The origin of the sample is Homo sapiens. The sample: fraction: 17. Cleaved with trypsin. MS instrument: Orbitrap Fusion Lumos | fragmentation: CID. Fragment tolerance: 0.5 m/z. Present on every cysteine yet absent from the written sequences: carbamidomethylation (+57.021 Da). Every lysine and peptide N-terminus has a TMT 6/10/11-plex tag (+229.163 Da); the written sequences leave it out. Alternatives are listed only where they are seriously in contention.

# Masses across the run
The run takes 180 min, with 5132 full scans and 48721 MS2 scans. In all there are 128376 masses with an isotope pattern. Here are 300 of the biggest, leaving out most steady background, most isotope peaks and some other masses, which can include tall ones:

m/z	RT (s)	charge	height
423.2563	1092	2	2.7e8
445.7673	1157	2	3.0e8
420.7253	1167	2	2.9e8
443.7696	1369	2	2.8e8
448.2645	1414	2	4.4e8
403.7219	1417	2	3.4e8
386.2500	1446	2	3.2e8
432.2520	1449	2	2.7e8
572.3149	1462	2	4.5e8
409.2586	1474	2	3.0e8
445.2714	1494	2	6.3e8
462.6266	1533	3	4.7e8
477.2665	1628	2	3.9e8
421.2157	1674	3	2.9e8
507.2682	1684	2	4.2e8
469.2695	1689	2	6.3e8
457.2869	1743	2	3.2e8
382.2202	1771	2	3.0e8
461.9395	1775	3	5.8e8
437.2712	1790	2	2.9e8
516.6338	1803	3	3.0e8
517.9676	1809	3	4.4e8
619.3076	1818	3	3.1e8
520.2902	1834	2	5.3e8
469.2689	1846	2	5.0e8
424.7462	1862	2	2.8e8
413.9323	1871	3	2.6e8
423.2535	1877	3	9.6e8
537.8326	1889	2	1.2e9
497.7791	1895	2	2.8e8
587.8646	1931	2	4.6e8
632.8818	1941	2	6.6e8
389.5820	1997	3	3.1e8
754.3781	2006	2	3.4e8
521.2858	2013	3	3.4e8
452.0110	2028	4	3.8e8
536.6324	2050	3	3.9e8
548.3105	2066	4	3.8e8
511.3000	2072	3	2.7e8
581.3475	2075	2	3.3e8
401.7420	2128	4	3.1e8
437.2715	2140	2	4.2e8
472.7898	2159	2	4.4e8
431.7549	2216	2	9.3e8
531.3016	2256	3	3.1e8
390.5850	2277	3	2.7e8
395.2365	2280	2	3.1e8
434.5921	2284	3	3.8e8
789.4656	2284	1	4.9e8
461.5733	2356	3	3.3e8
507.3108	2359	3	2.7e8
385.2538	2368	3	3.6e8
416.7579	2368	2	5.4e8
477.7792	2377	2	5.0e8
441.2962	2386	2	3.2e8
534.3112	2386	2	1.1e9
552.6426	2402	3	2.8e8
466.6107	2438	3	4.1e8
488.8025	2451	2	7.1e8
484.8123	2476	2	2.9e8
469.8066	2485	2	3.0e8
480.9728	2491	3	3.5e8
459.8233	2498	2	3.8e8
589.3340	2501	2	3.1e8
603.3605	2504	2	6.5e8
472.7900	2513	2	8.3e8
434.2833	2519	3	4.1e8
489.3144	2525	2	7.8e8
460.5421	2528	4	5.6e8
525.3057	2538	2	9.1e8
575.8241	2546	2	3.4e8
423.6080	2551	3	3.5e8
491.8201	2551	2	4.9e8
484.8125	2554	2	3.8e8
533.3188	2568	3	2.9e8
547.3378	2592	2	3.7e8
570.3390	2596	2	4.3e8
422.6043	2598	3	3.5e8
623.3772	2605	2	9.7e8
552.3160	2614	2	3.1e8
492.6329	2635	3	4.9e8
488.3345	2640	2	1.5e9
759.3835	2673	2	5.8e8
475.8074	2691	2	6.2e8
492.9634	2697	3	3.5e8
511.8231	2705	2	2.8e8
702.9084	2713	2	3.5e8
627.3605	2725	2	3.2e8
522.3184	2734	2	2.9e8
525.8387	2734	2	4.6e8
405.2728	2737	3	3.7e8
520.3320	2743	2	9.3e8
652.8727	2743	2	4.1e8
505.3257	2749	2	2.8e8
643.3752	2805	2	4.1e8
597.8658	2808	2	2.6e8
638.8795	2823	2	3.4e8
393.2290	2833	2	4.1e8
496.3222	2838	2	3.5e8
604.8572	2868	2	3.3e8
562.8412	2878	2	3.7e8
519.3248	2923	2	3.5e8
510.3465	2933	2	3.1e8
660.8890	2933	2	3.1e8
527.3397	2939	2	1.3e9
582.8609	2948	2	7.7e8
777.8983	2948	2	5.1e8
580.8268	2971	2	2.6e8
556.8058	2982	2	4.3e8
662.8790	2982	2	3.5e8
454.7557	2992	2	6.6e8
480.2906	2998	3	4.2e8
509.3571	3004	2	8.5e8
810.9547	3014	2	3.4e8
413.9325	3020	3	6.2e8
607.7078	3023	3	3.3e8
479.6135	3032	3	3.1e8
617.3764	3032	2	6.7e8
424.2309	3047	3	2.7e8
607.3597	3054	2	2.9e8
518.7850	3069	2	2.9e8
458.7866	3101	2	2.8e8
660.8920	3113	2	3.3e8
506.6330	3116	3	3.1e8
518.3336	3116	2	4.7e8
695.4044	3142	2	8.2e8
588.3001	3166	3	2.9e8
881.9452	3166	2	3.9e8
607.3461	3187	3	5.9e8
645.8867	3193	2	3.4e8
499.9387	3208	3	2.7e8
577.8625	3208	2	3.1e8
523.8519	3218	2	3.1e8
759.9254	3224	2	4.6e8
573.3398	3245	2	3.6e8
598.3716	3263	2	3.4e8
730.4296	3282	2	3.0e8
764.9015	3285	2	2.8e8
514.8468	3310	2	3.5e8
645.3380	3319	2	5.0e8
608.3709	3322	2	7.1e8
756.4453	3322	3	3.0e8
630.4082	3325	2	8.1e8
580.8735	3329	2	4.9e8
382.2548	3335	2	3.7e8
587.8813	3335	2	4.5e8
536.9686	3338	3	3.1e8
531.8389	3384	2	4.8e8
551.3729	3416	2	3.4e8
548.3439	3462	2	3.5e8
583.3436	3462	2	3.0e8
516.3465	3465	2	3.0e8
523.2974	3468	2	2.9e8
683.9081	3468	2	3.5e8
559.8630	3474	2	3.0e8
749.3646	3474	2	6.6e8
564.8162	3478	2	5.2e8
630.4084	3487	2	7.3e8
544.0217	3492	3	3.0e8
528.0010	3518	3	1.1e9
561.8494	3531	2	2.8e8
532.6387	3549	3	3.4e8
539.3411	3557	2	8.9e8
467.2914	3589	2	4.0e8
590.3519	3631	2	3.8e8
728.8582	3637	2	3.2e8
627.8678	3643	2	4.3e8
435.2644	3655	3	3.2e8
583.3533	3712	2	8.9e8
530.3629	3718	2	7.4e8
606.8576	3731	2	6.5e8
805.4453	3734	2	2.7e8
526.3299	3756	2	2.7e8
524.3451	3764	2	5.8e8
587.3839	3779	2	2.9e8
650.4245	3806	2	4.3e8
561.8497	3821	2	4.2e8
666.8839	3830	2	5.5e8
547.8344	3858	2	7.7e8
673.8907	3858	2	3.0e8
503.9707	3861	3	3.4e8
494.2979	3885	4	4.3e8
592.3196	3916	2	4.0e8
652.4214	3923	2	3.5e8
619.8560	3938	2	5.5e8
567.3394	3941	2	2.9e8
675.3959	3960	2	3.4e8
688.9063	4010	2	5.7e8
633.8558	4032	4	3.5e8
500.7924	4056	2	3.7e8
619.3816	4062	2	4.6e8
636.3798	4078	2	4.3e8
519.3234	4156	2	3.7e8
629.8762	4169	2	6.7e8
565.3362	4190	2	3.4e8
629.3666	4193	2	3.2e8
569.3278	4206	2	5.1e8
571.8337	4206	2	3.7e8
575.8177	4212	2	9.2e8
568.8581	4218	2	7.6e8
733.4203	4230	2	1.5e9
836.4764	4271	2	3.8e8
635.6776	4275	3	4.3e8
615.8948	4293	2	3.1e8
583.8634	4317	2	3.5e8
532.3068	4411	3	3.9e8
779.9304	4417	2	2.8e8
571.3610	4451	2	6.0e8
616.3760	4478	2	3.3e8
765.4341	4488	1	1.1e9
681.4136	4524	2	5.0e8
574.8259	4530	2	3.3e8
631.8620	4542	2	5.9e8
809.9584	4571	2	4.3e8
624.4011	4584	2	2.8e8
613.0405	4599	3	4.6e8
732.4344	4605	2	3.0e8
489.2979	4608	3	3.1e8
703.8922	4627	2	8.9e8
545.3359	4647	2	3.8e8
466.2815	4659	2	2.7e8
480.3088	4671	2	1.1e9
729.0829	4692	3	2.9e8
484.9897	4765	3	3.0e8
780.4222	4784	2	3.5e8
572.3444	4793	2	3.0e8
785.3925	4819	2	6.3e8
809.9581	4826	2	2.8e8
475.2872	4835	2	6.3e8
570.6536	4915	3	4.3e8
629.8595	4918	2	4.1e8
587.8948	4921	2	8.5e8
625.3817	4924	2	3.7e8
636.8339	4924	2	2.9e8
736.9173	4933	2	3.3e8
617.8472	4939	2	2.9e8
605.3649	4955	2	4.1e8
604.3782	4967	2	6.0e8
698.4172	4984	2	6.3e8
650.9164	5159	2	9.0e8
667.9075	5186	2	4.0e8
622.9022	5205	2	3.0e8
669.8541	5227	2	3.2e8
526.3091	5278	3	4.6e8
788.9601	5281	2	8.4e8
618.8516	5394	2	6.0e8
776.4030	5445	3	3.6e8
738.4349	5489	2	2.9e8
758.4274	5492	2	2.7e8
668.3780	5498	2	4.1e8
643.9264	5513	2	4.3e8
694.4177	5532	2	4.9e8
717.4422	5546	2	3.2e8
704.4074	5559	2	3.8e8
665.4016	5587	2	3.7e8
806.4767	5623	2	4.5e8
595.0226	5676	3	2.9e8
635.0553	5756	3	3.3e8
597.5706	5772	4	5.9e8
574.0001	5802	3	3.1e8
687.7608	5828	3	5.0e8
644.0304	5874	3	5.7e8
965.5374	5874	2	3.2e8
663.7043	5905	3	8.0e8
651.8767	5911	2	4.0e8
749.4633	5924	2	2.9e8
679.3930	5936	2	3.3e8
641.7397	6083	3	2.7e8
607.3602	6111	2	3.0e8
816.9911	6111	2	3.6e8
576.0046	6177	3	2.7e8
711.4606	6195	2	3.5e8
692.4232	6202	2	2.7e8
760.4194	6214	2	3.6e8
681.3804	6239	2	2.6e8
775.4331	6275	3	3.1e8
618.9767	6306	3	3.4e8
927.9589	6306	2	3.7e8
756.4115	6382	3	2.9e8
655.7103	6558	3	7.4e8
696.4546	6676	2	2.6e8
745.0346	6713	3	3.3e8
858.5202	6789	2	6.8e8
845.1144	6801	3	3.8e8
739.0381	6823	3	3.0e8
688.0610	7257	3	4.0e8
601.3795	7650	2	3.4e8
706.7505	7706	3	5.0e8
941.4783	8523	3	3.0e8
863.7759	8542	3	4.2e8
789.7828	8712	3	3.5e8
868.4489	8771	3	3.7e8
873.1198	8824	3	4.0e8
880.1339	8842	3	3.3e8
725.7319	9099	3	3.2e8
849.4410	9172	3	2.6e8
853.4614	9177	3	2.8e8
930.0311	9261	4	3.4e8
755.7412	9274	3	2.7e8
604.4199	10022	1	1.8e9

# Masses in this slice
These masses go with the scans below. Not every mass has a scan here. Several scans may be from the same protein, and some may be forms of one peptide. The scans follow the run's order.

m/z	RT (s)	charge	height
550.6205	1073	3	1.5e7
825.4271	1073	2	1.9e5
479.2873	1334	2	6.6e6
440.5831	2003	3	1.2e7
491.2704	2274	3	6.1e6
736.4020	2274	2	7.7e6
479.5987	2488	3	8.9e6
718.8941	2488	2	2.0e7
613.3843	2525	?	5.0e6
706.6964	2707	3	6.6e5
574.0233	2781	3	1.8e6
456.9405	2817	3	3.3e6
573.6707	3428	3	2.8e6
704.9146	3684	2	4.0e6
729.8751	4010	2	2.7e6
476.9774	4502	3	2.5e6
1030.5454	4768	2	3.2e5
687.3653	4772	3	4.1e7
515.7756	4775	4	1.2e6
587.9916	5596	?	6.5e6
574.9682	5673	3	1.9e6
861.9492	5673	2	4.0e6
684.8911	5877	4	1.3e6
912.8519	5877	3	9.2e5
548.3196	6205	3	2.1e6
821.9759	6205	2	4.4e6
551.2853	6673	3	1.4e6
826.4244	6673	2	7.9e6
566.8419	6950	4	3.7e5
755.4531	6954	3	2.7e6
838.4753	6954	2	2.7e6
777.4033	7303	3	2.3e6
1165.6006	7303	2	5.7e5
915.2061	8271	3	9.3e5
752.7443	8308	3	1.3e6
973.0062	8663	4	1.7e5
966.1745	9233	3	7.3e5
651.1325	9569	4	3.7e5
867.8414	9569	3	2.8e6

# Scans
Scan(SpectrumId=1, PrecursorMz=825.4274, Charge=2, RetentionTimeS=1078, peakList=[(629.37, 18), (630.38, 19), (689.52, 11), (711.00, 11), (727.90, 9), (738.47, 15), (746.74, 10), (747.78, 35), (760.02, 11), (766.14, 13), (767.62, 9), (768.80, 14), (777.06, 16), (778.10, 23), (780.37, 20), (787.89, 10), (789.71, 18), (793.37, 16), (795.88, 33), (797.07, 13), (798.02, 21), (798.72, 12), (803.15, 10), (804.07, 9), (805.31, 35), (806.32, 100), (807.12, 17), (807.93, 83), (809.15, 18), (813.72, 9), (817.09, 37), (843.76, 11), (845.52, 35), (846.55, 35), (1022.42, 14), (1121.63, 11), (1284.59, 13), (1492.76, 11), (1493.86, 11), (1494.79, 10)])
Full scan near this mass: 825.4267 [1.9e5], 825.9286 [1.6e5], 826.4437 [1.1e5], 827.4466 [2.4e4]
Rank 1: HYCDSEKPR
Estimated confidence: high
Also possible: -
Protein: Testin (TES, Q9UGI8)
Annotated peaks: b4 (805.31), y5 (845.52), y3 (629.37), b8^2+ (738.47)

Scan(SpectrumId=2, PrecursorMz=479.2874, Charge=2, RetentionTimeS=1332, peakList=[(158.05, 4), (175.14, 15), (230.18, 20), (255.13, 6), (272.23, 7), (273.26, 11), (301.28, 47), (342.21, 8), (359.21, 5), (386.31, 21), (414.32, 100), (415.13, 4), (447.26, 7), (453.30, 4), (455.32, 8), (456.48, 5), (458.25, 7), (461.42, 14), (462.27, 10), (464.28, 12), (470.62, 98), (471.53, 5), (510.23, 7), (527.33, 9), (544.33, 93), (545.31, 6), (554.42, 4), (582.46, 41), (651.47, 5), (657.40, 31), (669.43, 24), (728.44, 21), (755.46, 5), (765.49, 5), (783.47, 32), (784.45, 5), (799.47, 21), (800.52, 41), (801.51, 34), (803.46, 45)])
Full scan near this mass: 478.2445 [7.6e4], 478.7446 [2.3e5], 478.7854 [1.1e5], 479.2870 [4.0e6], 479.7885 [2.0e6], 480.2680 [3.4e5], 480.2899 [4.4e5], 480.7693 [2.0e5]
Rank 1: AIPASNR
Estimated confidence: very high
Also possible: -
Protein: DNA excision repair protein ERCC-6-like (ERCC6L, Q2NKX8)
Annotated peaks: b2 (414.32), prec-H2O^2+ (470.62), y5 (544.33), b1 (301.28), b4 (582.46), b6 (783.47), y6 (657.40), b5 (669.43), a2 (386.31), y1 (175.14), a1 (273.26), y5-NH3 (527.33), y2-NH3 (272.23), y4 (447.26), y5 isotope (545.31), b6-H2O (765.49), b6 isotope (784.45), a6 (755.46), y3-NH3 (359.21), b5-H2O (651.47), a4 (554.42), b2 isotope (415.13), y1-NH3 (158.05)

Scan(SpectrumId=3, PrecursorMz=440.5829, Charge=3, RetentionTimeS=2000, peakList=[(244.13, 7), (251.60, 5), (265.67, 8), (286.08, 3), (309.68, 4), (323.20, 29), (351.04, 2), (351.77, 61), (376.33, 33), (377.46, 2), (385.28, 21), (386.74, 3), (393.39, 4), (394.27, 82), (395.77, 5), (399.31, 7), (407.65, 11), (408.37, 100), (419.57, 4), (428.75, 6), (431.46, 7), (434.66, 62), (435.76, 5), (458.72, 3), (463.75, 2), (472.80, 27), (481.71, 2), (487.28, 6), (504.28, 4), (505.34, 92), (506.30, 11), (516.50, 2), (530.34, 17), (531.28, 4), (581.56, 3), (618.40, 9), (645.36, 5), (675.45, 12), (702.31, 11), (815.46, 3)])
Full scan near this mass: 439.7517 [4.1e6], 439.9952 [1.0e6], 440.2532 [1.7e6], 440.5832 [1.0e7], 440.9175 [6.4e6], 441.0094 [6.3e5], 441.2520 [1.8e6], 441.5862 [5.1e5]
Rank 1: YHDGIEK
Estimated confidence: very high
Also possible: -
Protein: Kinetochore protein Nuf2 (NUF2, Q9BZD4)
Annotated peaks: b5^2+ (408.37), y2 (505.34), prec-H2O^3+ (434.66), b4^2+ (351.77), y1 (376.33), b3^2+ (323.20), b6^2+ (472.80), b2 (530.34), y4 (675.45), b4 (702.31), y2 isotope (506.30), y3 (618.40), b2^2+ (265.67), y2-H2O (487.28), y5^2+ (395.77), b3 (645.36), b1 (393.39), b2 isotope (531.28), b5 (815.46), y1 isotope (377.46)

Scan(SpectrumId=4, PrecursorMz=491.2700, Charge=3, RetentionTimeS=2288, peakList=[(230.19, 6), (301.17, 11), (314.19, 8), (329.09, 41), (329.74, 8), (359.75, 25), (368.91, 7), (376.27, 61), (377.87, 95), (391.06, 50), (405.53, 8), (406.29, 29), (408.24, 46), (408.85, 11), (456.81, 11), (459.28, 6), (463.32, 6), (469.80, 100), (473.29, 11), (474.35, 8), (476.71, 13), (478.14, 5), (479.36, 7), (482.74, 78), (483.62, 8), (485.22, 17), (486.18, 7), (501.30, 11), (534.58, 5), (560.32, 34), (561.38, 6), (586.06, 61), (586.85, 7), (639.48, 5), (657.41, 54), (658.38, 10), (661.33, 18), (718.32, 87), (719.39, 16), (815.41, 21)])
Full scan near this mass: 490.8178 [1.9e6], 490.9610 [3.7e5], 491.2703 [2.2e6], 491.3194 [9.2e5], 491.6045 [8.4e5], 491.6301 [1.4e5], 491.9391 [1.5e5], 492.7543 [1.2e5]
Rank 1: DGVCGPPPSK
Estimated confidence: very high
Also possible: -
Protein: RNA cytosine C(5)-methyltransferase NSUN2 (NSUN2, Q08J23)
Annotated peaks: y5^2+ (377.87), b5 (718.32), y1 (376.27), y4 (657.41), b6^2+ (408.24), y3 (560.32), y6^2+ (406.29), b5^2+ (359.75), b6 (815.41), b4 (661.33), prec-H2O^3+ (485.22), b5 isotope (719.39), b7^2+ (456.81), b3 (501.30), a3 (473.29), y4 isotope (658.38), y5-H2O^2+ (368.91), y3 isotope (561.38), y2 (463.32), y4-H2O (639.48)

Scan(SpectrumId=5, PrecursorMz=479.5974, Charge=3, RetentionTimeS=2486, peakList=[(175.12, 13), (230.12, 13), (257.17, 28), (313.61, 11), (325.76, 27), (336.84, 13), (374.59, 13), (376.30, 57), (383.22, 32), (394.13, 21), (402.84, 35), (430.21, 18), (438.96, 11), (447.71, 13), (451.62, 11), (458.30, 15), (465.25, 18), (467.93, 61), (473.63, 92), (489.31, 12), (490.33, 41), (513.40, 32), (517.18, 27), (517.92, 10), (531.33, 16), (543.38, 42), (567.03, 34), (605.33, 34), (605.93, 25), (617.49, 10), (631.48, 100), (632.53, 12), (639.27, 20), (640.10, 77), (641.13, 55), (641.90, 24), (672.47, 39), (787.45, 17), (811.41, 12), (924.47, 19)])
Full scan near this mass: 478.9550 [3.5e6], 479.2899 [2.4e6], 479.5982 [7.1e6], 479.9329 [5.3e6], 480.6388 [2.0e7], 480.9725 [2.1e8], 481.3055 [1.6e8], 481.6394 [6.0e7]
Rank 1: TVIEDCNK
Estimated confidence: very high
Also possible: -
Protein: Kinetochore protein Nuf2 (NUF2, Q9BZD4)
Annotated peaks: prec-H2O^3+ (473.63), y1 (376.30), b3 (543.38), y2 (490.33), b4 (672.47), y4^2+ (383.22), y3^2+ (325.76), b5^2+ (394.13), b6-H2O^2+ (465.25), b2 (430.21), b5 (787.45), b7^2+ (531.33), y5^2+ (447.71), b4^2+ (336.84)

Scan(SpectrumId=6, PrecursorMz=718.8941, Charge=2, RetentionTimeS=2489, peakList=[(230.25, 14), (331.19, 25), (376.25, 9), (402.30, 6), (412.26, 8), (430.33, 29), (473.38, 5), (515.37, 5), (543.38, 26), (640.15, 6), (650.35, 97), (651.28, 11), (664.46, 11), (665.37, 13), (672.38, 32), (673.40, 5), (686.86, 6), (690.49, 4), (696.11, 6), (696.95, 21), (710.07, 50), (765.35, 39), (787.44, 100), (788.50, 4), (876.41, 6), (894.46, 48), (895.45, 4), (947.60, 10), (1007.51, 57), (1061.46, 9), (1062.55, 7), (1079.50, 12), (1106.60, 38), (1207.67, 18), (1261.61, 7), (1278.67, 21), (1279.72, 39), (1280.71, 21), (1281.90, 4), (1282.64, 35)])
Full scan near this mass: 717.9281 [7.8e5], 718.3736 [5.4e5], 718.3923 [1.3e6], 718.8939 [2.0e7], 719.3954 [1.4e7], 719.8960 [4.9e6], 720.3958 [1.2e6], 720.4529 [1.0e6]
The same neutral mass as scan 5, in a different charge state and at about the same time. The peaks in common include scan 5's b2, b3, b4, b5 and y1.
Rank 1: TVIEDCNK
Estimated confidence: very high
Also possible: -
Protein: Kinetochore protein Nuf2 (NUF2, Q9BZD4)
Annotated peaks: b5 (787.44), y3 (650.35), y6 (1007.51), prec-H2O^2+ (710.07), y5 (894.46), y4 (765.35), y7 (1106.60), b4 (672.38), b2 (430.33), b3 (543.38), b1 (331.19), y3 isotope (651.28), b6 (947.60), b7 (1061.46), y1 (376.25), b2-H2O (412.26), b7 isotope (1062.55), a2 (402.30), y5-H2O (876.41), y2-NH3 (473.38), b4 isotope (673.40), a3 (515.37), b5 isotope (788.50), y5 isotope (895.45)

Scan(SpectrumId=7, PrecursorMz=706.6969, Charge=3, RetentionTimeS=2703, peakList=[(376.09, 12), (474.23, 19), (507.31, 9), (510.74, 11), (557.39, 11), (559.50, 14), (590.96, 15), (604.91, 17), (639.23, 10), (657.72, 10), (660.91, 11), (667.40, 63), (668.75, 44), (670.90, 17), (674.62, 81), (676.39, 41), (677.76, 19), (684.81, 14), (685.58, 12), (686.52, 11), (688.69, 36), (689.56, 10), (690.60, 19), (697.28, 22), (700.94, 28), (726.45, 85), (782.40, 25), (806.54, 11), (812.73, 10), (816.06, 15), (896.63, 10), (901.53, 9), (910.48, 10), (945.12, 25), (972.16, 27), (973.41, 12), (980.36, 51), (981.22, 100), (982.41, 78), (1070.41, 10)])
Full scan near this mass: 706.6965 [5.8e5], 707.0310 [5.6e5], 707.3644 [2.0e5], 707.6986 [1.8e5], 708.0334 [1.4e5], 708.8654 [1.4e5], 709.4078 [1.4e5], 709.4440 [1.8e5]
Rank 1: SKLCTCQDCMK
Estimated confidence: very high
Also possible: -
Protein: Putative E3 ubiquitin-protein ligase UBR7 (UBR7, Q8N806)
Annotated peaks: b8^2+ (726.45), b2 (674.62), y3 (667.40), b7^2+ (668.75), prec-H2O^3+ (700.94), y4 (782.40), b4^2+ (474.23), b6^2+ (604.91), y1 (376.09), b9^2+ (806.54), y5 (910.48), y6 (1070.41), y10^2+ (901.53), y2 (507.31)

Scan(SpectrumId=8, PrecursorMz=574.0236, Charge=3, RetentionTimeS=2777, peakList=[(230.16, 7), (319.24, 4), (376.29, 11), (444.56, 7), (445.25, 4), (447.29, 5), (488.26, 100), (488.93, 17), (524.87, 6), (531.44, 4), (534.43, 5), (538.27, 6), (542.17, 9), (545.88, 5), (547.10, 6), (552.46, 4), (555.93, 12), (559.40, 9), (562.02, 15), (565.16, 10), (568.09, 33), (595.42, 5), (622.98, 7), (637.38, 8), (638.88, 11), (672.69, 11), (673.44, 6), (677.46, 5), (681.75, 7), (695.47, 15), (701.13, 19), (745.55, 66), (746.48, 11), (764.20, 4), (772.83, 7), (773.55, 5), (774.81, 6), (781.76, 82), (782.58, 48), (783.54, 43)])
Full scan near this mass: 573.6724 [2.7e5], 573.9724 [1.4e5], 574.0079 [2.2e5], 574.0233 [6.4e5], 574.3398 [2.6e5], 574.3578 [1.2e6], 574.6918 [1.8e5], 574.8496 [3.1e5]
Rank 1: TISVDGNKAK
Estimated confidence: very high
Also possible: -
Protein: Ras-related protein Rab-18 (RAB18, Q9NP72)
Annotated peaks: y5^2+ (488.26), b5 (745.55), prec-H2O^3+ (568.09), y9^2+ (695.47), y1 (376.29), b5 isotope (746.48), y8^2+ (638.88), b8^2+ (637.38), b2 (444.56), y6^2+ (545.88), y7^2+ (595.42), y2 (447.29), b3 (531.44)

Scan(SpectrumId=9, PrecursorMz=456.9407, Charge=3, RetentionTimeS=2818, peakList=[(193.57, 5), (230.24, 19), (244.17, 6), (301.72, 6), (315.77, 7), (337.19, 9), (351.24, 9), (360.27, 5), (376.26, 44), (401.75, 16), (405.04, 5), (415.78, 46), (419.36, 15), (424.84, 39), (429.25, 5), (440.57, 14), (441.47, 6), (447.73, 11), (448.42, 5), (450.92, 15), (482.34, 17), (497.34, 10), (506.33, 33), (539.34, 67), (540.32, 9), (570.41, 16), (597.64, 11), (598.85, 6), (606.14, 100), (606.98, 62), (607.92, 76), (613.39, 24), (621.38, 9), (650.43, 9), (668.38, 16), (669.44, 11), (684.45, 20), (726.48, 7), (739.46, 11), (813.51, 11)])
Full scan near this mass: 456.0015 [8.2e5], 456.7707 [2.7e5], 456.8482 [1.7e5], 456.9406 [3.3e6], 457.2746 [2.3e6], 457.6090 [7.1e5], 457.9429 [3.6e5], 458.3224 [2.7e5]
Rank 1: RLMAEYK
Estimated confidence: very high
Also possible: -
Protein: Ubiquitin-conjugating enzyme E2 G2 (UBE2G2, P60604)
Annotated peaks: y2 (539.34), b5^2+ (415.78), y1 (376.26), b3-NH3 (613.39), b2-NH3 (482.34), y3 (668.38), prec-H2O^3+ (450.92), y4 (739.46), b6^2+ (497.34), b4^2+ (351.24), y2 isotope (540.32), y3-H2O (650.43), b3^2+ (315.77), b1^2+ (193.57)

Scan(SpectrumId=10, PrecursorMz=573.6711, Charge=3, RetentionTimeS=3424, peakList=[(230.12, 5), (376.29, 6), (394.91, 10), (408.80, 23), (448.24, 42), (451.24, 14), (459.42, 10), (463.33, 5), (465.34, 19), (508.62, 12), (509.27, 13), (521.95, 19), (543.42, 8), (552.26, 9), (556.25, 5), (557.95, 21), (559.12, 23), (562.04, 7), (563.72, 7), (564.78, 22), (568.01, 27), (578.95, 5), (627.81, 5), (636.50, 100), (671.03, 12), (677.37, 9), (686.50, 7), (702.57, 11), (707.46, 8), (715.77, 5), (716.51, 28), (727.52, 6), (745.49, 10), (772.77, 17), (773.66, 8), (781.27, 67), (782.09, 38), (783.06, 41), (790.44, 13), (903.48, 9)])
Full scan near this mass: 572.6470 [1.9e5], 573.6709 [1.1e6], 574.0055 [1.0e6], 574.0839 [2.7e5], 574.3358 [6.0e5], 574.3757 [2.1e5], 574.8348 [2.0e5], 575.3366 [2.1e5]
Rank 1: KTQILNDCLR
Estimated confidence: very high
Also possible: -
Protein: Dedicator of cytokinesis protein 9 (DOCK9, Q9BZ29)
Annotated peaks: b7^2+ (636.50), y3 (448.24), b8^2+ (716.51), prec-H2O^3+ (568.01), b3^2+ (408.80), y9-H2O^2+ (557.95), b4^2+ (465.34), b5^2+ (521.95), y6 (790.44), y7 (903.48), y5 (677.37), b8-H2O^2+ (707.46), b6^2+ (578.95)

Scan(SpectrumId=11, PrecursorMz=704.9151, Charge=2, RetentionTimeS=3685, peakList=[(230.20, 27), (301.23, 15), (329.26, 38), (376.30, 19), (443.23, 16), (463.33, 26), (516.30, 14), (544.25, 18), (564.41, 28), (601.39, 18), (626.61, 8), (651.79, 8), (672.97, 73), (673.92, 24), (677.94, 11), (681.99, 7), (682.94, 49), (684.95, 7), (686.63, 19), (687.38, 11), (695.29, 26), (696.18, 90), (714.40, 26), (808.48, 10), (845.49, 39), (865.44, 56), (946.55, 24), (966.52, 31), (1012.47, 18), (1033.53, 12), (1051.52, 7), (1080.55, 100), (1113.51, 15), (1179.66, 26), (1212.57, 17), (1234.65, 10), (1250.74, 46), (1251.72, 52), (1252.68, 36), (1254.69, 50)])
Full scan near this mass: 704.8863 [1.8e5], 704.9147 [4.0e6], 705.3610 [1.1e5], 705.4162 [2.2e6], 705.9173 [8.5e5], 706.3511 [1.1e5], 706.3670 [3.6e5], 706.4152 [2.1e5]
Rank 1: VNTGLMTSK
Estimated confidence: very high
Also possible: -
Protein: CAP-Gly domain-containing linker protein 4 (CLIP4, Q8N3C7)
Annotated peaks: y8 (1080.55), prec-H2O^2+ (696.18), y6 (865.44), b6 (845.49), b1 (329.26), y7 (966.52), y3 (564.41), y4 (695.29), y2 (463.33), b5 (714.40), b7 (946.55), y1 (376.30), b3 (544.25), b4 (601.39), b2 (443.23), a1 (301.23), a3 (516.30), b8 (1033.53), y5 (808.48)

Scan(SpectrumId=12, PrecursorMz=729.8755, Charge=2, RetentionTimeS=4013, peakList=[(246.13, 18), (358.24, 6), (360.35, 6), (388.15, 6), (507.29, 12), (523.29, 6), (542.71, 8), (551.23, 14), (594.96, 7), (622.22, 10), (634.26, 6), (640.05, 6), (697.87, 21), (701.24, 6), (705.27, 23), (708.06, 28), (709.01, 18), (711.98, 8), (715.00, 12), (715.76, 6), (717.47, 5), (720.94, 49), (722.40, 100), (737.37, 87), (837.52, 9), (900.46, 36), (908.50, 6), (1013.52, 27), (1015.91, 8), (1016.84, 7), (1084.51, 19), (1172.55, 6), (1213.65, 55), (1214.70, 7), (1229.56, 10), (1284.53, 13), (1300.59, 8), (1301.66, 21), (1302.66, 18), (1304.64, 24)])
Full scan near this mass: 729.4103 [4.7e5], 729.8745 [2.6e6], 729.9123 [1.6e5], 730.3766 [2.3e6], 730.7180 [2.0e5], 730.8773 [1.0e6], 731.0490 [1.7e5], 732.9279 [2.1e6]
Rank 1: GTYADYLAEAR
Estimated confidence: very high
Also possible: -
Protein: COP9 signalosome complex subunit 7a (COPS7A, Q9UBW8)
Annotated peaks: y6 (722.40), b5 (737.37), b9 (1213.65), prec-H2O^2+ (720.94), b6 (900.46), b7 (1013.52), y6-NH3 (705.27), b8 (1084.51), y2 (246.13), b3 (551.23), b10 (1284.53), b4 (622.22), y7 (837.52), b9 isotope (1214.70), y8 (908.50), a2 (360.35), y10 (1172.55), a3 (523.29), b2 (388.15), y3-NH3 (358.24)

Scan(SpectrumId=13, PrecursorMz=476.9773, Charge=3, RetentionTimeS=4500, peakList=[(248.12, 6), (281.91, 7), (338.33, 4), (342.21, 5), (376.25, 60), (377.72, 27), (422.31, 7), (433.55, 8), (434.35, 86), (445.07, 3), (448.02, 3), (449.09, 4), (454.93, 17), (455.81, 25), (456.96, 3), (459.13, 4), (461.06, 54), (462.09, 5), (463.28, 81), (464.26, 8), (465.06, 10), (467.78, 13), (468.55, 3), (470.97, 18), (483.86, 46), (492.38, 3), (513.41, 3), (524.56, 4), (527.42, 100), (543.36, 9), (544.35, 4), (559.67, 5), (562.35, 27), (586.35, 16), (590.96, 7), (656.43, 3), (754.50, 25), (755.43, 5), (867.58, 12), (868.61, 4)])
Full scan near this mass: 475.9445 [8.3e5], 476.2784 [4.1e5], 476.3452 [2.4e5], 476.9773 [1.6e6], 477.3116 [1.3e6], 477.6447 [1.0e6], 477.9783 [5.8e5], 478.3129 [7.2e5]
Rank 1: GSPILGLVSK
Estimated confidence: low
Also possible: GSPILLGVSK (very low)
Annotated peaks for the first candidate: b9^2+ (527.42), b7^2+ (434.35), y2 (463.28), y1 (376.25), b8^2+ (483.86), b6^2+ (377.72), y3 (562.35), b6 (754.50), b7 (867.58), y2 isotope (464.26), b6 isotope (755.43), y4^2+ (338.33), b7 isotope (868.61)

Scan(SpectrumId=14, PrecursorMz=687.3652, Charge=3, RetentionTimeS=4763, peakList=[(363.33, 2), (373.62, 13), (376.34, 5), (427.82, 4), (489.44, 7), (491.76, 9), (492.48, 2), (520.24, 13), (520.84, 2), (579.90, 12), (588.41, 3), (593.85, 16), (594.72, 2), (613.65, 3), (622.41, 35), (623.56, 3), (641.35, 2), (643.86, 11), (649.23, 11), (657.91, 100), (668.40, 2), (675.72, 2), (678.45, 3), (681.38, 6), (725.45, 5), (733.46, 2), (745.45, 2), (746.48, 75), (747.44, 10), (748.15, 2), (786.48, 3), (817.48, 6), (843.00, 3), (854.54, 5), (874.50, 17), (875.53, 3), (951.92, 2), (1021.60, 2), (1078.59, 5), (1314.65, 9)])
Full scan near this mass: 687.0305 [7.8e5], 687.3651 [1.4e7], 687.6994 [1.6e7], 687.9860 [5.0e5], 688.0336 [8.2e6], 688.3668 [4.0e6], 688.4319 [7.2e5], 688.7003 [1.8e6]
Rank 1: MGLGHEQGFGAPCLK
Estimated confidence: very high
Also possible: -
Protein: Testin (TES, Q9UGI8)
Annotated peaks: b11^2+ (657.91), y4 (746.48), b10^2+ (622.41), y6 (874.50), b9^2+ (593.85), b8^2+ (520.24), y4^2+ (373.62), y4 isotope (747.44), b7^2+ or y11^3+ (491.76), b11 (1314.65), y2 (489.44), y5 (817.48), prec-H2O^3+ (681.38), y1 (376.34), y8 (1078.59), b6 (854.54), b5 (725.45), b6^2+ (427.82), b14^2+ (843.00), b13^2+ (786.48), b4 (588.41), y6 isotope (875.53), y7 (1021.60), y10^2+ (668.40)

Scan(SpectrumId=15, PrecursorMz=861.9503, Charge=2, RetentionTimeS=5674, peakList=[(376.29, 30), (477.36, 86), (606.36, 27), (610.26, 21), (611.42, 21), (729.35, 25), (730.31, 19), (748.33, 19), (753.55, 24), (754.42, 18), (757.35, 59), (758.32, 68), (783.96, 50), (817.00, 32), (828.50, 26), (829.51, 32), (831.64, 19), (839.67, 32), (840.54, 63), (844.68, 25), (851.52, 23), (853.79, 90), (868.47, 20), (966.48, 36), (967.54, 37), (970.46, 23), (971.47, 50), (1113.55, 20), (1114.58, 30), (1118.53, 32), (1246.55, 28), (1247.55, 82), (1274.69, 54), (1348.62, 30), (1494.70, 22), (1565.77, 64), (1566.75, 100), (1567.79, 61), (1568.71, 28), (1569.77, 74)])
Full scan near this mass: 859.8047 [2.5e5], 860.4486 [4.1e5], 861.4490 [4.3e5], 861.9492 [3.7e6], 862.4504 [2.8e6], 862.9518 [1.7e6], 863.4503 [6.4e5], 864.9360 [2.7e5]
Rank 1: GYCFVNFETK
Estimated confidence: very high
Also possible: -
Protein: Probable RNA-binding protein 18 (RBM18, Q96H35)
Annotated peaks: y2 (477.36), b4 (757.35), y6 (966.48), y1 (376.29), b8 (1246.55), y3 (606.36), a5 (828.50), a4 (729.35), y4 (753.55), b6 (970.46), b3 (610.26), y7 (1113.55)

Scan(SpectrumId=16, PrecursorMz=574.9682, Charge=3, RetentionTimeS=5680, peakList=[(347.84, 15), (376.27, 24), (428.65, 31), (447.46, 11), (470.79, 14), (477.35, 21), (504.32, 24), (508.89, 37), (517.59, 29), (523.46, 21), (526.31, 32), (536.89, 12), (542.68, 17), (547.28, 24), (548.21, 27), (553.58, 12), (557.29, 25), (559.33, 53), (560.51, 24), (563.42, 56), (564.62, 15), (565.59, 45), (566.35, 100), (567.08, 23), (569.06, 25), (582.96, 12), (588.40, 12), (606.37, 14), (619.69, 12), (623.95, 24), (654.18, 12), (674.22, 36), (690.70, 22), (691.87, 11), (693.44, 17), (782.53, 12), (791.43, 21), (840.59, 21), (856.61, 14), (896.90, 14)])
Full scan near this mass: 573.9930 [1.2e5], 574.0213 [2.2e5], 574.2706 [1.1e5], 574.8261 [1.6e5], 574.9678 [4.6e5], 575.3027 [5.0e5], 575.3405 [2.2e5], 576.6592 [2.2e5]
The same neutral mass as scan 15, at another charge and at about the same time. Shared peaks include scan 15's y1, y2 and y3.
Rank 1: GYCFVNFETK
Estimated confidence: high
Also possible: -
Protein: Probable RNA-binding protein 18 (RBM18, Q96H35)
Annotated peaks: b7^2+ (559.33), b9^2+ (674.22), b5^2+ (428.65), y7^2+ (557.29), prec-H2O^3+ (569.06), y1 (376.27), b8^2+ (623.95), y2 (477.35), y3 (606.37), b5 (856.61), y3-H2O (588.40)

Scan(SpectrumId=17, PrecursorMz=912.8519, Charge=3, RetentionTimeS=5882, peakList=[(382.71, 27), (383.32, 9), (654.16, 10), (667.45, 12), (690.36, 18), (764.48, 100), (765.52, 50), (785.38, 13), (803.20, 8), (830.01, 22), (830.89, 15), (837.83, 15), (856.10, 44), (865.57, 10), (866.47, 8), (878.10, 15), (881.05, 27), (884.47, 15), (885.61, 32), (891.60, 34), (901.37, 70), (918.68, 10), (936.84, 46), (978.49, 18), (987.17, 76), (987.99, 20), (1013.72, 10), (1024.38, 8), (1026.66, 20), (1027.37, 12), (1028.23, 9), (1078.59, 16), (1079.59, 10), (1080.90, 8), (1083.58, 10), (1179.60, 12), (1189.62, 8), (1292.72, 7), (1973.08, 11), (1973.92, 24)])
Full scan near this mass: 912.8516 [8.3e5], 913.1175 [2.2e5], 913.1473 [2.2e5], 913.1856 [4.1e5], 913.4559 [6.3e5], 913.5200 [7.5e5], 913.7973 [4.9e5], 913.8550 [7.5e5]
Rank 1: INSQLVAQQVAQQYATPPPPK
Estimated confidence: high
Also possible: -
Protein: RING1 and YY1-binding protein (RYBP, Q8N488)
Annotated peaks: y5 (764.48), b16^2+ (987.17), b14^2+ (901.37), y5 isotope (765.52), b15^2+ or y7 (936.84), y14^2+ (891.60), y5^2+ (382.71), b17-H2O^2+ (1026.66), b16-H2O^2+ or b16-NH3^2+ (978.49), b6 (884.47), b5 (785.38), y4 (667.45), b16 (1973.08), b8 (1083.58), y6 (865.57), b10-H2O (1292.72)

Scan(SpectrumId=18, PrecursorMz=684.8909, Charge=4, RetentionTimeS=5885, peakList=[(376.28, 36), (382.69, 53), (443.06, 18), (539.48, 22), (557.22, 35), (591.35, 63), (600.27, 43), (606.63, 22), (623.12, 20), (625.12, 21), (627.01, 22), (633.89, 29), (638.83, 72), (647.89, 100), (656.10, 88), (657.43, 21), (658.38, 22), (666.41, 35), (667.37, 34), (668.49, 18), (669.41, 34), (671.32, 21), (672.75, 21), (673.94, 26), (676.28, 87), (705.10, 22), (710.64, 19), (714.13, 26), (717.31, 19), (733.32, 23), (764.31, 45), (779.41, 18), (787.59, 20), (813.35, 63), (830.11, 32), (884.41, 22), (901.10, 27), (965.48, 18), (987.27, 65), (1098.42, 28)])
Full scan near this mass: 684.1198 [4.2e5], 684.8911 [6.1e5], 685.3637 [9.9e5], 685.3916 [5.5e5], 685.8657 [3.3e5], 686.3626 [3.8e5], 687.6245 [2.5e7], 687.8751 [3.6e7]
Same neutral mass as scan 17, in a different charge state and at about the same time. Recurring here: that scan's b6, b14^2+, b16^2+, y5 and y5^2+.
Rank 1: INSQLVAQQVAQQYATPPPPK
Estimated confidence: high
Also possible: -
Protein: RING1 and YY1-binding protein (RYBP, Q8N488)
Annotated peaks: b10^2+ (656.10), b16^2+ (987.27), y5^2+ (382.69), y5 (764.31), y1 (376.28), b14^2+ (901.10), y11^2+ (714.13), b6 (884.41)

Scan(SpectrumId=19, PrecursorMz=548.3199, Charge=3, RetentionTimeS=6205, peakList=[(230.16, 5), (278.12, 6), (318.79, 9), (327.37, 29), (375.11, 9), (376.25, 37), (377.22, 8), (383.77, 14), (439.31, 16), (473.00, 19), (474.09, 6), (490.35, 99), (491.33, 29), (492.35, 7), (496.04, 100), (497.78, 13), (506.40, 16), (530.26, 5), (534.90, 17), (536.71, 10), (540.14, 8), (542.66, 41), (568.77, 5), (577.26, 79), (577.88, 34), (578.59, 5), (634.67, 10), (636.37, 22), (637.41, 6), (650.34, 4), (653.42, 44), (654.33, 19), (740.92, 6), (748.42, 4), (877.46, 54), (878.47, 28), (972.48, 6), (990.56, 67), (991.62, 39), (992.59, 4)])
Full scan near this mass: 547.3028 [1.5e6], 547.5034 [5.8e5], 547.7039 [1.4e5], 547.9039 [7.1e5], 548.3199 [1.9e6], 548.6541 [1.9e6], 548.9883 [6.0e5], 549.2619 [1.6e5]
Rank 1: LLYEELYNK
Estimated confidence: very high
Also possible: -
Protein: Hyaluronan mediated motility receptor (HMMR, O75330)
Annotated peaks: b6^2+ (496.04), y2 (490.35), b7^2+ (577.26), b6 (990.56), b5 (877.46), y3 (653.42), prec-H2O^3+ (542.66), b6 isotope (991.62), y1 (376.25), y2 isotope (491.33), y3^2+ (327.37), b5 isotope (878.47), y3-NH3 (636.37), y3 isotope (654.33), b5^2+ or y5-H2O^2+ (439.31), y4^2+ (383.77), b8^2+ (634.67), y1 isotope (377.22), y3-NH3 isotope (637.41), b6-H2O (972.48), b4 (748.42)

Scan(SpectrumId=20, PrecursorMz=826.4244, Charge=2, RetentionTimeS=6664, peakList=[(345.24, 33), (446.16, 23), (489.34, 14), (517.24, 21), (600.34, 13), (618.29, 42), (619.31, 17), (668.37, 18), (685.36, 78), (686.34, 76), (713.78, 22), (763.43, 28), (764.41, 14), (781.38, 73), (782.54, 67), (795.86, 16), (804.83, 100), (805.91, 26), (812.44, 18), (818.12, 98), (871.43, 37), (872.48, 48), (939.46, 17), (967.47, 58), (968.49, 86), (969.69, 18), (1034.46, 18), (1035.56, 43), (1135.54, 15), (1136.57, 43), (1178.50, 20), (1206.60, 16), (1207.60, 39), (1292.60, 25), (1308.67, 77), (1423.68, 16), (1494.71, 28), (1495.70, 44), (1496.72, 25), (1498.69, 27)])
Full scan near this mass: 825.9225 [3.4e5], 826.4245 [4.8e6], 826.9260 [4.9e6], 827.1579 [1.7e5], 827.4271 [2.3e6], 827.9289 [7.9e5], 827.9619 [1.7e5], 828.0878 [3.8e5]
Rank 1: DTATYWPLNWR
Estimated confidence: very high
Also possible: -
Protein: Putative E3 ubiquitin-protein ligase UBR7 (UBR7, Q8N806)
Annotated peaks: y5 (685.36), b5 (781.38), b6 (967.47), b4 (618.29), y6 (871.43), b1 (345.24), b5-H2O (763.43), b2 (446.16), b3 (517.24), y7 (1034.46), y5-NH3 (668.37), a6 (939.46), b4 isotope (619.31), y9 (1206.60), y8 (1135.54), a3 (489.34), b5-H2O isotope (764.41), b4-H2O (600.34)

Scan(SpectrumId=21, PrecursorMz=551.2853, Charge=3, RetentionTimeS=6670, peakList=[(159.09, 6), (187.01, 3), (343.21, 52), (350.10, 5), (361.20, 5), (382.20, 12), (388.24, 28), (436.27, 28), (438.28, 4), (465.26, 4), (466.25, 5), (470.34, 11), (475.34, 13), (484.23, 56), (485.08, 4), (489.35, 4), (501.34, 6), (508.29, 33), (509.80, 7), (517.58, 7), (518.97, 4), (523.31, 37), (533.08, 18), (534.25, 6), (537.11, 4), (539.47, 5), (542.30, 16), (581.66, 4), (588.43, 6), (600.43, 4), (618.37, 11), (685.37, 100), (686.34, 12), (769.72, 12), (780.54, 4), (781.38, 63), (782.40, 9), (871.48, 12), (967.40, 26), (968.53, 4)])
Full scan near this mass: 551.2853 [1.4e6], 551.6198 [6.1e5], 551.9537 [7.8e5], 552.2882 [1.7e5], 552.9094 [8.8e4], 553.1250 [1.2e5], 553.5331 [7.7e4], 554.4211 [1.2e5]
The same neutral mass as scan 20, at another charge and at about the same time. Shared peaks include that scan's b4, b5, b6, y5 and y6.
Rank 1: DTATYWPLNWR
Estimated confidence: very high
Also possible: -
Protein: Putative E3 ubiquitin-protein ligase UBR7 (UBR7, Q8N806)
Annotated peaks: y5 (685.37), b5 (781.38), b6^2+ (484.23), y5^2+ or y2-H2O (343.21), y6^2+ (436.27), b6 (967.40), b7^2+ (533.08), y3 (475.34), y5 isotope (686.34), b5-H2O^2+ (382.20), y6 (871.48), b4 (618.37), b5 isotope (782.40), imm W (159.09), y4 (588.43), y2 (361.20), a3 (489.35), b6 isotope (968.53), b4-H2O (600.43)

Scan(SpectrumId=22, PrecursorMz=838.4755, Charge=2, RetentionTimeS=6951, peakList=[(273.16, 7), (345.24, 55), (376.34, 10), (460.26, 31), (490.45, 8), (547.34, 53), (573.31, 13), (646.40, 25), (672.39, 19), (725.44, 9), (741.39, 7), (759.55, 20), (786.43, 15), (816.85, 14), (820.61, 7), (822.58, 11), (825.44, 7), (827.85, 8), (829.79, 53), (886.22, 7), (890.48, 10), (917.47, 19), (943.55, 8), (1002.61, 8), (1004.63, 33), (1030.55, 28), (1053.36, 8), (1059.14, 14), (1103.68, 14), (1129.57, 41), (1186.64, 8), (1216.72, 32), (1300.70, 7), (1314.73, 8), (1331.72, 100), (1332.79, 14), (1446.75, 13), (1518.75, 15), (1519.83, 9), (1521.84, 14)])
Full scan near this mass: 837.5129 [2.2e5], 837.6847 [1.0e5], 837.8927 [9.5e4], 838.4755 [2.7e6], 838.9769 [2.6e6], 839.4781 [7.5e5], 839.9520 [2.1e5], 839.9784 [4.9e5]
Rank 1: N(+0.98)DIVNMLVGNK
Estimated confidence: very high
Also possible: -
Protein: Ras-related protein Rab-18 (RAB18, Q9NP72)
Annotated peaks: y10 (1331.72), b1 (345.24), prec-H2O^2+ (829.79), y3 (547.34), b8 (1129.57), y7 (1004.63), y9 (1216.72), b2 (460.26), b7 (1030.55), y4 (646.40), y5 (759.55), b6 (917.47), b4 (672.39), b5 (786.43), y8 (1103.68), y10 isotope (1332.79), b3 (573.31), y6 (890.48), y1 (376.34), y10-NH3 (1314.73), b9 (1186.64), a7 (1002.61), y2 (490.45), b10 (1300.70), y5-H2O (741.39)

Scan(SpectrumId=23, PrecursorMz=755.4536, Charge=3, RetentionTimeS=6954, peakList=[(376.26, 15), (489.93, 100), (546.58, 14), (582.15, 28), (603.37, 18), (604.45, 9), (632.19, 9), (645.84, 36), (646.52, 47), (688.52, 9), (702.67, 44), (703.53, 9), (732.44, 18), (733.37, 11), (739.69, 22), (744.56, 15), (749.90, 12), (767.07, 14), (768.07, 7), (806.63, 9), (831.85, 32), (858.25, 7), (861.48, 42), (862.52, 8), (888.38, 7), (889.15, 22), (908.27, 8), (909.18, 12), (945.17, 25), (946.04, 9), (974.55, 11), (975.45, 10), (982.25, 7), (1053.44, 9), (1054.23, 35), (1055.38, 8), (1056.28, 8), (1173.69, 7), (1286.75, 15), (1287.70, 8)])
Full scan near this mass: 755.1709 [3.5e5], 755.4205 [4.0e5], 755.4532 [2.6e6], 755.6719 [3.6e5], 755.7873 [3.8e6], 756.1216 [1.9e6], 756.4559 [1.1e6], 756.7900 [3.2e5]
Rank 1: YKLDIAQLEENLK
Estimated confidence: very high
Also possible: -
Protein: Hyaluronan mediated motility receptor (HMMR, O75330)
Annotated peaks: b4^2+ (489.93), b8^2+ (702.67), y5 (861.48), b7^2+ (645.84), b10^2+ (831.85), b6^2+ (582.15), b12^2+ (945.17), y4 (732.44), y3 (603.37), y9 (1286.75), y1 (376.26), b5^2+ (546.58), b9^2+ (767.07), y6 (974.55), y3 isotope (604.45), y9 isotope (1287.70), y5 isotope (862.52), b11^2+ (888.38), y8 (1173.69)

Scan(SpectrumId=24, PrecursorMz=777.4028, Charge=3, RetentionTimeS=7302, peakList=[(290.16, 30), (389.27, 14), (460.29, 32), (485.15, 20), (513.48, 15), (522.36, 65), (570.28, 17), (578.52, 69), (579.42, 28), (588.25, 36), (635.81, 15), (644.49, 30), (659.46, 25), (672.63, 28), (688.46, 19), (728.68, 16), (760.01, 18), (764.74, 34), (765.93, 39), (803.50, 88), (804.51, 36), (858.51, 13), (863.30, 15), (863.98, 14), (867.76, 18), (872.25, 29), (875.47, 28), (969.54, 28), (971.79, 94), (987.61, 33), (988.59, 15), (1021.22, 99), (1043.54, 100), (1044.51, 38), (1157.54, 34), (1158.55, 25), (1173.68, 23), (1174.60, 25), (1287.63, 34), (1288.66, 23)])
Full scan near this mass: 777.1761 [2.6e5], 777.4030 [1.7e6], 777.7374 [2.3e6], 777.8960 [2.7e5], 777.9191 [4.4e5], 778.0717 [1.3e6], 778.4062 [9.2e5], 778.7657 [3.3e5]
Rank 1: VVIFDPSWNPATDAQAVDR
Estimated confidence: very high
Also possible: -
Protein: DNA excision repair protein ERCC-6-like (ERCC6L, Q2NKX8)
Annotated peaks: y10 (1043.54), b17^2+ (1021.22), b16^2+ (971.79), b5 (803.50), y10^2+ (522.36), y10 isotope (1044.51), b5 isotope (804.51), y5 (588.25), b9 (1287.63), y11 (1157.54), y14^2+ (764.74), b7 (987.61), y4 (460.29), y2 (290.16), b9^2+ (644.49), b14^2+ (872.25), y12^2+ (672.63), b7-H2O (969.54), y8 (875.47), y6 (659.46), y11 isotope (1158.55), b8 (1173.68), b9 isotope (1288.66), b4 (688.46), y5-H2O or y11-H2O^2+ (570.28), b11^2+ (728.68), b7 isotope (988.59), a3 or y10-H2O^2+ (513.48), y3 (389.27), y8-NH3 (858.51)

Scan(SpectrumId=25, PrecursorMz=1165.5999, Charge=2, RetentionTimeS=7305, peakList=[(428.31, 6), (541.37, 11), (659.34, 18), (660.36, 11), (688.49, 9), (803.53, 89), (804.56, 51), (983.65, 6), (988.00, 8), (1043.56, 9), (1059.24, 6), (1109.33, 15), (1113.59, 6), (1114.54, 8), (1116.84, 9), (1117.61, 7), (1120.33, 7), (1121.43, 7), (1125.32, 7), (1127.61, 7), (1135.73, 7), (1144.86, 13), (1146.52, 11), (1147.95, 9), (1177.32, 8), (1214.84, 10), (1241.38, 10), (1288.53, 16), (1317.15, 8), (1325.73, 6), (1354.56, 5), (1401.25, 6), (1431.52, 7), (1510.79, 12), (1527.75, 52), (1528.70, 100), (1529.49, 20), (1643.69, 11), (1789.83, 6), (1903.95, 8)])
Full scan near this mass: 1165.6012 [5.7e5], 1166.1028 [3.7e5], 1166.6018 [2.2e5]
Same neutral mass as scan 24, at another charge and at about the same time. Recurring here: that scan's b4, b5, y6 and y10.
Rank 1: VVIFDPSWNPATDAQAVDR
Estimated confidence: high
Also possible: -
Protein: DNA excision repair protein ERCC-6-like (ERCC6L, Q2NKX8)
Annotated peaks: b5 (803.53), y14 (1527.75), b5 isotope (804.56), y6 (659.34), y14-NH3 (1510.79), b3 (541.37), y10 (1043.56), b4 (688.49), b2 (428.31), y16 (1789.83), y12-H2O (1325.73)

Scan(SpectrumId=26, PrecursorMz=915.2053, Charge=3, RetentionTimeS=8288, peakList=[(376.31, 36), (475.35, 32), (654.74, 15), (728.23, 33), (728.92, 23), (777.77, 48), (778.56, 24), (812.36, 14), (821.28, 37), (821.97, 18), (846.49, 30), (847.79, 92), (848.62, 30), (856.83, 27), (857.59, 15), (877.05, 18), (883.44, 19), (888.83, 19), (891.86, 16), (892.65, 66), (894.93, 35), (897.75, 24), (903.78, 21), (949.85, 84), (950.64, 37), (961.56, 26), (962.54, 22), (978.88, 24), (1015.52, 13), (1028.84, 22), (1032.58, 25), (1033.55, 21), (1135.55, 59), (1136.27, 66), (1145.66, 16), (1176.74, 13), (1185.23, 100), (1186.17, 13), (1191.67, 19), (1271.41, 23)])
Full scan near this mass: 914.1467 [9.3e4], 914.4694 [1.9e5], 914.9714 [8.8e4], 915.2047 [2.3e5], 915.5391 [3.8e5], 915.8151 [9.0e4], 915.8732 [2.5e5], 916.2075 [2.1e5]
Rank 1: KFSLPLYFVSAADGTNVVK
Estimated confidence: very high
Also possible: -
Protein: Rab-like protein 2A (RABL2A, Q9UBK7) (or a close relative)
Annotated peaks: b13^2+ (949.85), b17^2+ (1135.55), b9^2+ (777.77), b10^2+ (821.28), y1 (376.31), b8^2+ (728.23), y2 (475.35), y6 (846.49), b11^2+ or y14^2+ (856.83), y7 (961.56), y8 (1032.58), b15^2+ (1028.84), b12^2+ (891.86), b7^2+ (654.74), y8-NH3 (1015.52)

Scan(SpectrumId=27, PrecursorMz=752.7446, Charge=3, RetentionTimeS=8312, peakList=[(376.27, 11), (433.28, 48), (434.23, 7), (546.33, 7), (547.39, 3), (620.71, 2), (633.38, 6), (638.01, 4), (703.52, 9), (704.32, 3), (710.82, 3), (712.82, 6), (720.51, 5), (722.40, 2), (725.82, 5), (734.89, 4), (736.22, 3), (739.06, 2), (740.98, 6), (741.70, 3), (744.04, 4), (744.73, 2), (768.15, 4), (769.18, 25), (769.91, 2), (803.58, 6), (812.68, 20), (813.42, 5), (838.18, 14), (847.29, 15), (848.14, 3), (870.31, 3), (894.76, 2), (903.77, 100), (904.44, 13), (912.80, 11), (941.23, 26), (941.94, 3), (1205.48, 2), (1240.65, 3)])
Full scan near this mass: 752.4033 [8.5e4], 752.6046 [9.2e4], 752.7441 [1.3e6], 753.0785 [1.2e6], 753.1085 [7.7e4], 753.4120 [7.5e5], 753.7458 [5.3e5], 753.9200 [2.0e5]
Rank 1: SYPDVSVDISMLSSLGK
Estimated confidence: high
Also possible: -
Protein: Bromodomain-containing protein 9 (BRD9, Q9H8M2)
Annotated peaks: b15-H2O^2+ (903.77), y2 (433.28), b16^2+ (941.23), b12^2+ (769.18), b13^2+ (812.68), b14-H2O^2+ or b14-NH3^2+ (847.29), b15^2+ (912.80), y1 (376.27), b11-H2O^2+ (703.52), y3 (546.33), y2 isotope (434.23), b13-H2O^2+ (803.58), y4 (633.38), y5 (720.51), b10-H2O^2+ (638.01), y3 isotope (547.39), b9 (1205.48)

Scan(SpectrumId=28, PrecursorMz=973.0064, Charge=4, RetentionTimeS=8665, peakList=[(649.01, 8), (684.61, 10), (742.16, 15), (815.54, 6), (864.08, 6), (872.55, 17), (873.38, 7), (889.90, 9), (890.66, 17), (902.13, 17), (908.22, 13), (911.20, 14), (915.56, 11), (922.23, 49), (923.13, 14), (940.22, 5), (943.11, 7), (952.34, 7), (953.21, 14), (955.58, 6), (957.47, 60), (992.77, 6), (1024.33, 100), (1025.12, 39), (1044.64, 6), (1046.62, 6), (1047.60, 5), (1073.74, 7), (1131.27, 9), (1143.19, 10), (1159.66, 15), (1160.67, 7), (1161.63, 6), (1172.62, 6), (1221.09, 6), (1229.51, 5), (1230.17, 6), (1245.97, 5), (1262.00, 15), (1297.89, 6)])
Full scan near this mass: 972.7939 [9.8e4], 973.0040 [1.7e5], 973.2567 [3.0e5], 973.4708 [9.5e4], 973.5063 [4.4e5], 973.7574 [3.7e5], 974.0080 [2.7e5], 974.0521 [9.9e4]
Rank 1: TTQLIEMLHADM(+15.99)NVPFPEGFVIANDVDNKR
Estimated confidence: high
Also possible: -
Protein: RNA cytosine C(5)-methyltransferase NSUN2 (NSUN2, Q08J23)
Annotated peaks: y16^2+ (1024.33), y6-H2O (957.47), b14^2+ (922.23), b13^2+ (872.55), y14^2+ (902.13), y20^2+ (1262.00), b11^2+ (742.16), b8 (1159.66), y22^3+ (911.20), b6 (915.56), b10^2+ (684.61), b9^2+ (649.01), y17^2+ (1073.74), b12^2+ (815.54), b7 (1046.62)

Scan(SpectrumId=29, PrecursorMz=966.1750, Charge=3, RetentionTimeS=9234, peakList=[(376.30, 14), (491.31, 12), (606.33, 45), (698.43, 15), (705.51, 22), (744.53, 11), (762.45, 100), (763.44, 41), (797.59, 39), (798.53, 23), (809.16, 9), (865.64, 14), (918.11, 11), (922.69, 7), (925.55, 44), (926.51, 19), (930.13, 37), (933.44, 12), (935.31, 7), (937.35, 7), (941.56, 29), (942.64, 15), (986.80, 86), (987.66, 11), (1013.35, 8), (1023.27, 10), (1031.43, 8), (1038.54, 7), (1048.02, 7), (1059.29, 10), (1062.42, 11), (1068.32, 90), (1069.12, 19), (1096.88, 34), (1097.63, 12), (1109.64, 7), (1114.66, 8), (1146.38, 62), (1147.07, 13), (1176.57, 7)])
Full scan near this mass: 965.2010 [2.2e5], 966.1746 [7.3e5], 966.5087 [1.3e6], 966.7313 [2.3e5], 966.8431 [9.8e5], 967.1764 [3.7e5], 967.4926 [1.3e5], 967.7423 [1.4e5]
Rank 1: LELLVGSPASCMELELYGVDDK
Estimated confidence: very high
Also possible: -
Protein: Tubulin-folding cofactor B (TBCB, Q99426)
Annotated peaks: y5 (762.45), b17^2+ (1068.32), b16^2+ (986.80), b19^2+ (1146.38), y3 (606.33), y6 (925.55), y5 isotope (763.44), b5 (797.59), y14^2+ or b15^2+ (930.13), b18^2+ (1096.88), b7 (941.56), b5 isotope (798.53), y4 or y10^2+ (705.51), y6 isotope (926.51), b4 (698.43), b7 isotope (942.64), y1 (376.30), b14^2+ (865.64), y2 (491.31), b12^2+ (744.53), b17-H2O^2+ (1059.29), b13^2+ (809.16), b9 (1109.64), y7 (1038.54)

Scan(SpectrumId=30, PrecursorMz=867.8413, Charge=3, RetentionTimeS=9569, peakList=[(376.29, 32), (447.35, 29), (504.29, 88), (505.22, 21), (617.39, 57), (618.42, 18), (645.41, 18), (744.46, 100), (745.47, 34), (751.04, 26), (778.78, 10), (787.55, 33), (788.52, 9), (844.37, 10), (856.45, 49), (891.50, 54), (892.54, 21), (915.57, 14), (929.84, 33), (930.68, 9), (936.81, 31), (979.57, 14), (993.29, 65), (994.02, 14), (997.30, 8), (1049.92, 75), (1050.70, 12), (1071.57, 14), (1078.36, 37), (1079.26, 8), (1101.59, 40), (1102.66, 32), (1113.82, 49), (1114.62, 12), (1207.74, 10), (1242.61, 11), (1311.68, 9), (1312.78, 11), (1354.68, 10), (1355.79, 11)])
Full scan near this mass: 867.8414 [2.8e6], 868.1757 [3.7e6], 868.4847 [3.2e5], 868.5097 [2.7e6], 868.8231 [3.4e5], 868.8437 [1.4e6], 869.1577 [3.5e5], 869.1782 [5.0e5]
Rank 1: NSTIVFPLPIDM(+15.99)LQGIIGAK
Estimated confidence: very high
Also possible: -
Protein: Stomatin (STOM, P27105)
Annotated peaks: b5 (744.46), y3 or a3 (504.29), b17^2+ (1049.92), b16^2+ (993.29), y4 (617.39), b6 (891.50), b19^2+ (1113.82), y14^2+ (856.45), b8 (1101.59), b18^2+ (1078.36), b5 isotope (745.47), y15^2+ (929.84), y6 (787.55), y1 (376.29), b8 isotope (1102.66), b15^2+ (936.81), y2 (447.35), y12^2+ (751.04), b6 isotope (892.54), y4 isotope (618.42), b4 (645.41), y16^2+ (979.57), y7 (915.57), b13^2+ (844.37), y6 isotope (788.52), b10 (1311.68)

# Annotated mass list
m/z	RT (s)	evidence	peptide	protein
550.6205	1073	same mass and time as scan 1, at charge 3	HYCDSEKPR	TES
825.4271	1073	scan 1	HYCDSEKPR	TES
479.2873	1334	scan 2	AIPASNR	ERCC6L
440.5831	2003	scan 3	YHDGIEK	NUF2
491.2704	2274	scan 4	DGVCGPPPSK	NSUN2
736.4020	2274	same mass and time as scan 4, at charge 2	DGVCGPPPSK	NSUN2
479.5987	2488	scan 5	TVIEDCNK	NUF2
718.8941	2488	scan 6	TVIEDCNK	NUF2
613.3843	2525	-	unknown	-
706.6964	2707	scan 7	SKLCTCQDCMK	UBR7
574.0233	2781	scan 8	TISVDGNKAK	RAB18
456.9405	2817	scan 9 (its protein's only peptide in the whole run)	RLMAEYK	UBE2G2 (rests on one peptide)
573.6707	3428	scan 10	KTQILNDCLR	DOCK9
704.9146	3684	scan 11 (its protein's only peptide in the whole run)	VNTGLMTSK	CLIP4 (rests on one peptide)
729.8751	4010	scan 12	GTYADYLAEAR	COPS7A
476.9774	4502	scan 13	GSPILGLVSK (only a guess)	-
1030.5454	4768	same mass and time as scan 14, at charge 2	MGLGHEQGFGAPCLK	TES
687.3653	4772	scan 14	MGLGHEQGFGAPCLK	TES
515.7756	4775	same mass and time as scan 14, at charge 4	MGLGHEQGFGAPCLK	TES
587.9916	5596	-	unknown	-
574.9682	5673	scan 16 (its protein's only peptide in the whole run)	GYCFVNFETK	RBM18 (rests on one peptide)
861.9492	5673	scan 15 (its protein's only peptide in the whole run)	GYCFVNFETK	RBM18 (rests on one peptide)
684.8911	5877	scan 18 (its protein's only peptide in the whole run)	INSQLVAQQVAQQYATPPPPK	RYBP (rests on one peptide)
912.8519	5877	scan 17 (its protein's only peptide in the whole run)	INSQLVAQQVAQQYATPPPPK	RYBP (rests on one peptide)
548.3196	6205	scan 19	LLYEELYNK	HMMR
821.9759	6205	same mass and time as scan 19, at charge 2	LLYEELYNK	HMMR
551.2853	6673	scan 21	DTATYWPLNWR	UBR7
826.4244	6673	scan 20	DTATYWPLNWR	UBR7
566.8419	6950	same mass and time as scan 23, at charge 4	YKLDIAQLEENLK	HMMR
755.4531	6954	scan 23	YKLDIAQLEENLK	HMMR
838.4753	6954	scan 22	N(+0.98)DIVNMLVGNK	RAB18
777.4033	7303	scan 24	VVIFDPSWNPATDAQAVDR	ERCC6L
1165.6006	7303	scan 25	VVIFDPSWNPATDAQAVDR	ERCC6L
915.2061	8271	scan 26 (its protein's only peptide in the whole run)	KFSLPLYFVSAADGTNVVK	RABL2A (or a close relative) (rests on one peptide)
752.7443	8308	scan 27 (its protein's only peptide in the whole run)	SYPDVSVDISMLSSLGK	BRD9 (rests on one peptide)
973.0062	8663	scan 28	TTQLIEMLHADM(+15.99)NVPFPEGFVIANDVDNKR	NSUN2
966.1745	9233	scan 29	LELLVGSPASCMELELYGVDDK	TBCB
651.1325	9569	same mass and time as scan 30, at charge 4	NSTIVFPLPIDM(+15.99)LQGIIGAK	STOM
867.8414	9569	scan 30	NSTIVFPLPIDM(+15.99)LQGIIGAK	STOM

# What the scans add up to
- Scans 1 and 14: 2 peptides of Testin (TES, Q9UGI8). These scans cover residues 10-24 and 292-300 of its 421 residues.
- Scans 2, 24 and 25: 2 peptides of DNA excision repair protein ERCC-6-like (ERCC6L, Q2NKX8). These scans cover residues 246-252 and 551-569 of its 1250 residues.
- Scans 3, 5 and 6: 2 peptides of Kinetochore protein Nuf2 (NUF2, Q9BZD4). These scans cover residues 372-379 and 433-439 of its 464 residues.
- Scans 4 and 28: 2 peptides of RNA cytosine C(5)-methyltransferase NSUN2 (NSUN2, Q08J23). These scans cover residues 191-220 and 499-508 of its 767 residues.
- Scans 7, 20 and 21: 2 peptides of Putative E3 ubiquitin-protein ligase UBR7 (UBR7, Q8N806). These scans cover residues 300-321 of its 425 residues.
- Scans 8 and 22: 2 peptides of Ras-related protein Rab-18 (RAB18, Q9NP72). These scans cover residues 49-58 and 113-123 of its 206 residues.
- Scans 19 and 23: 2 peptides of Hyaluronan mediated motility receptor (HMMR, O75330). These scans cover residues 250-262 and 581-589 of its 724 residues.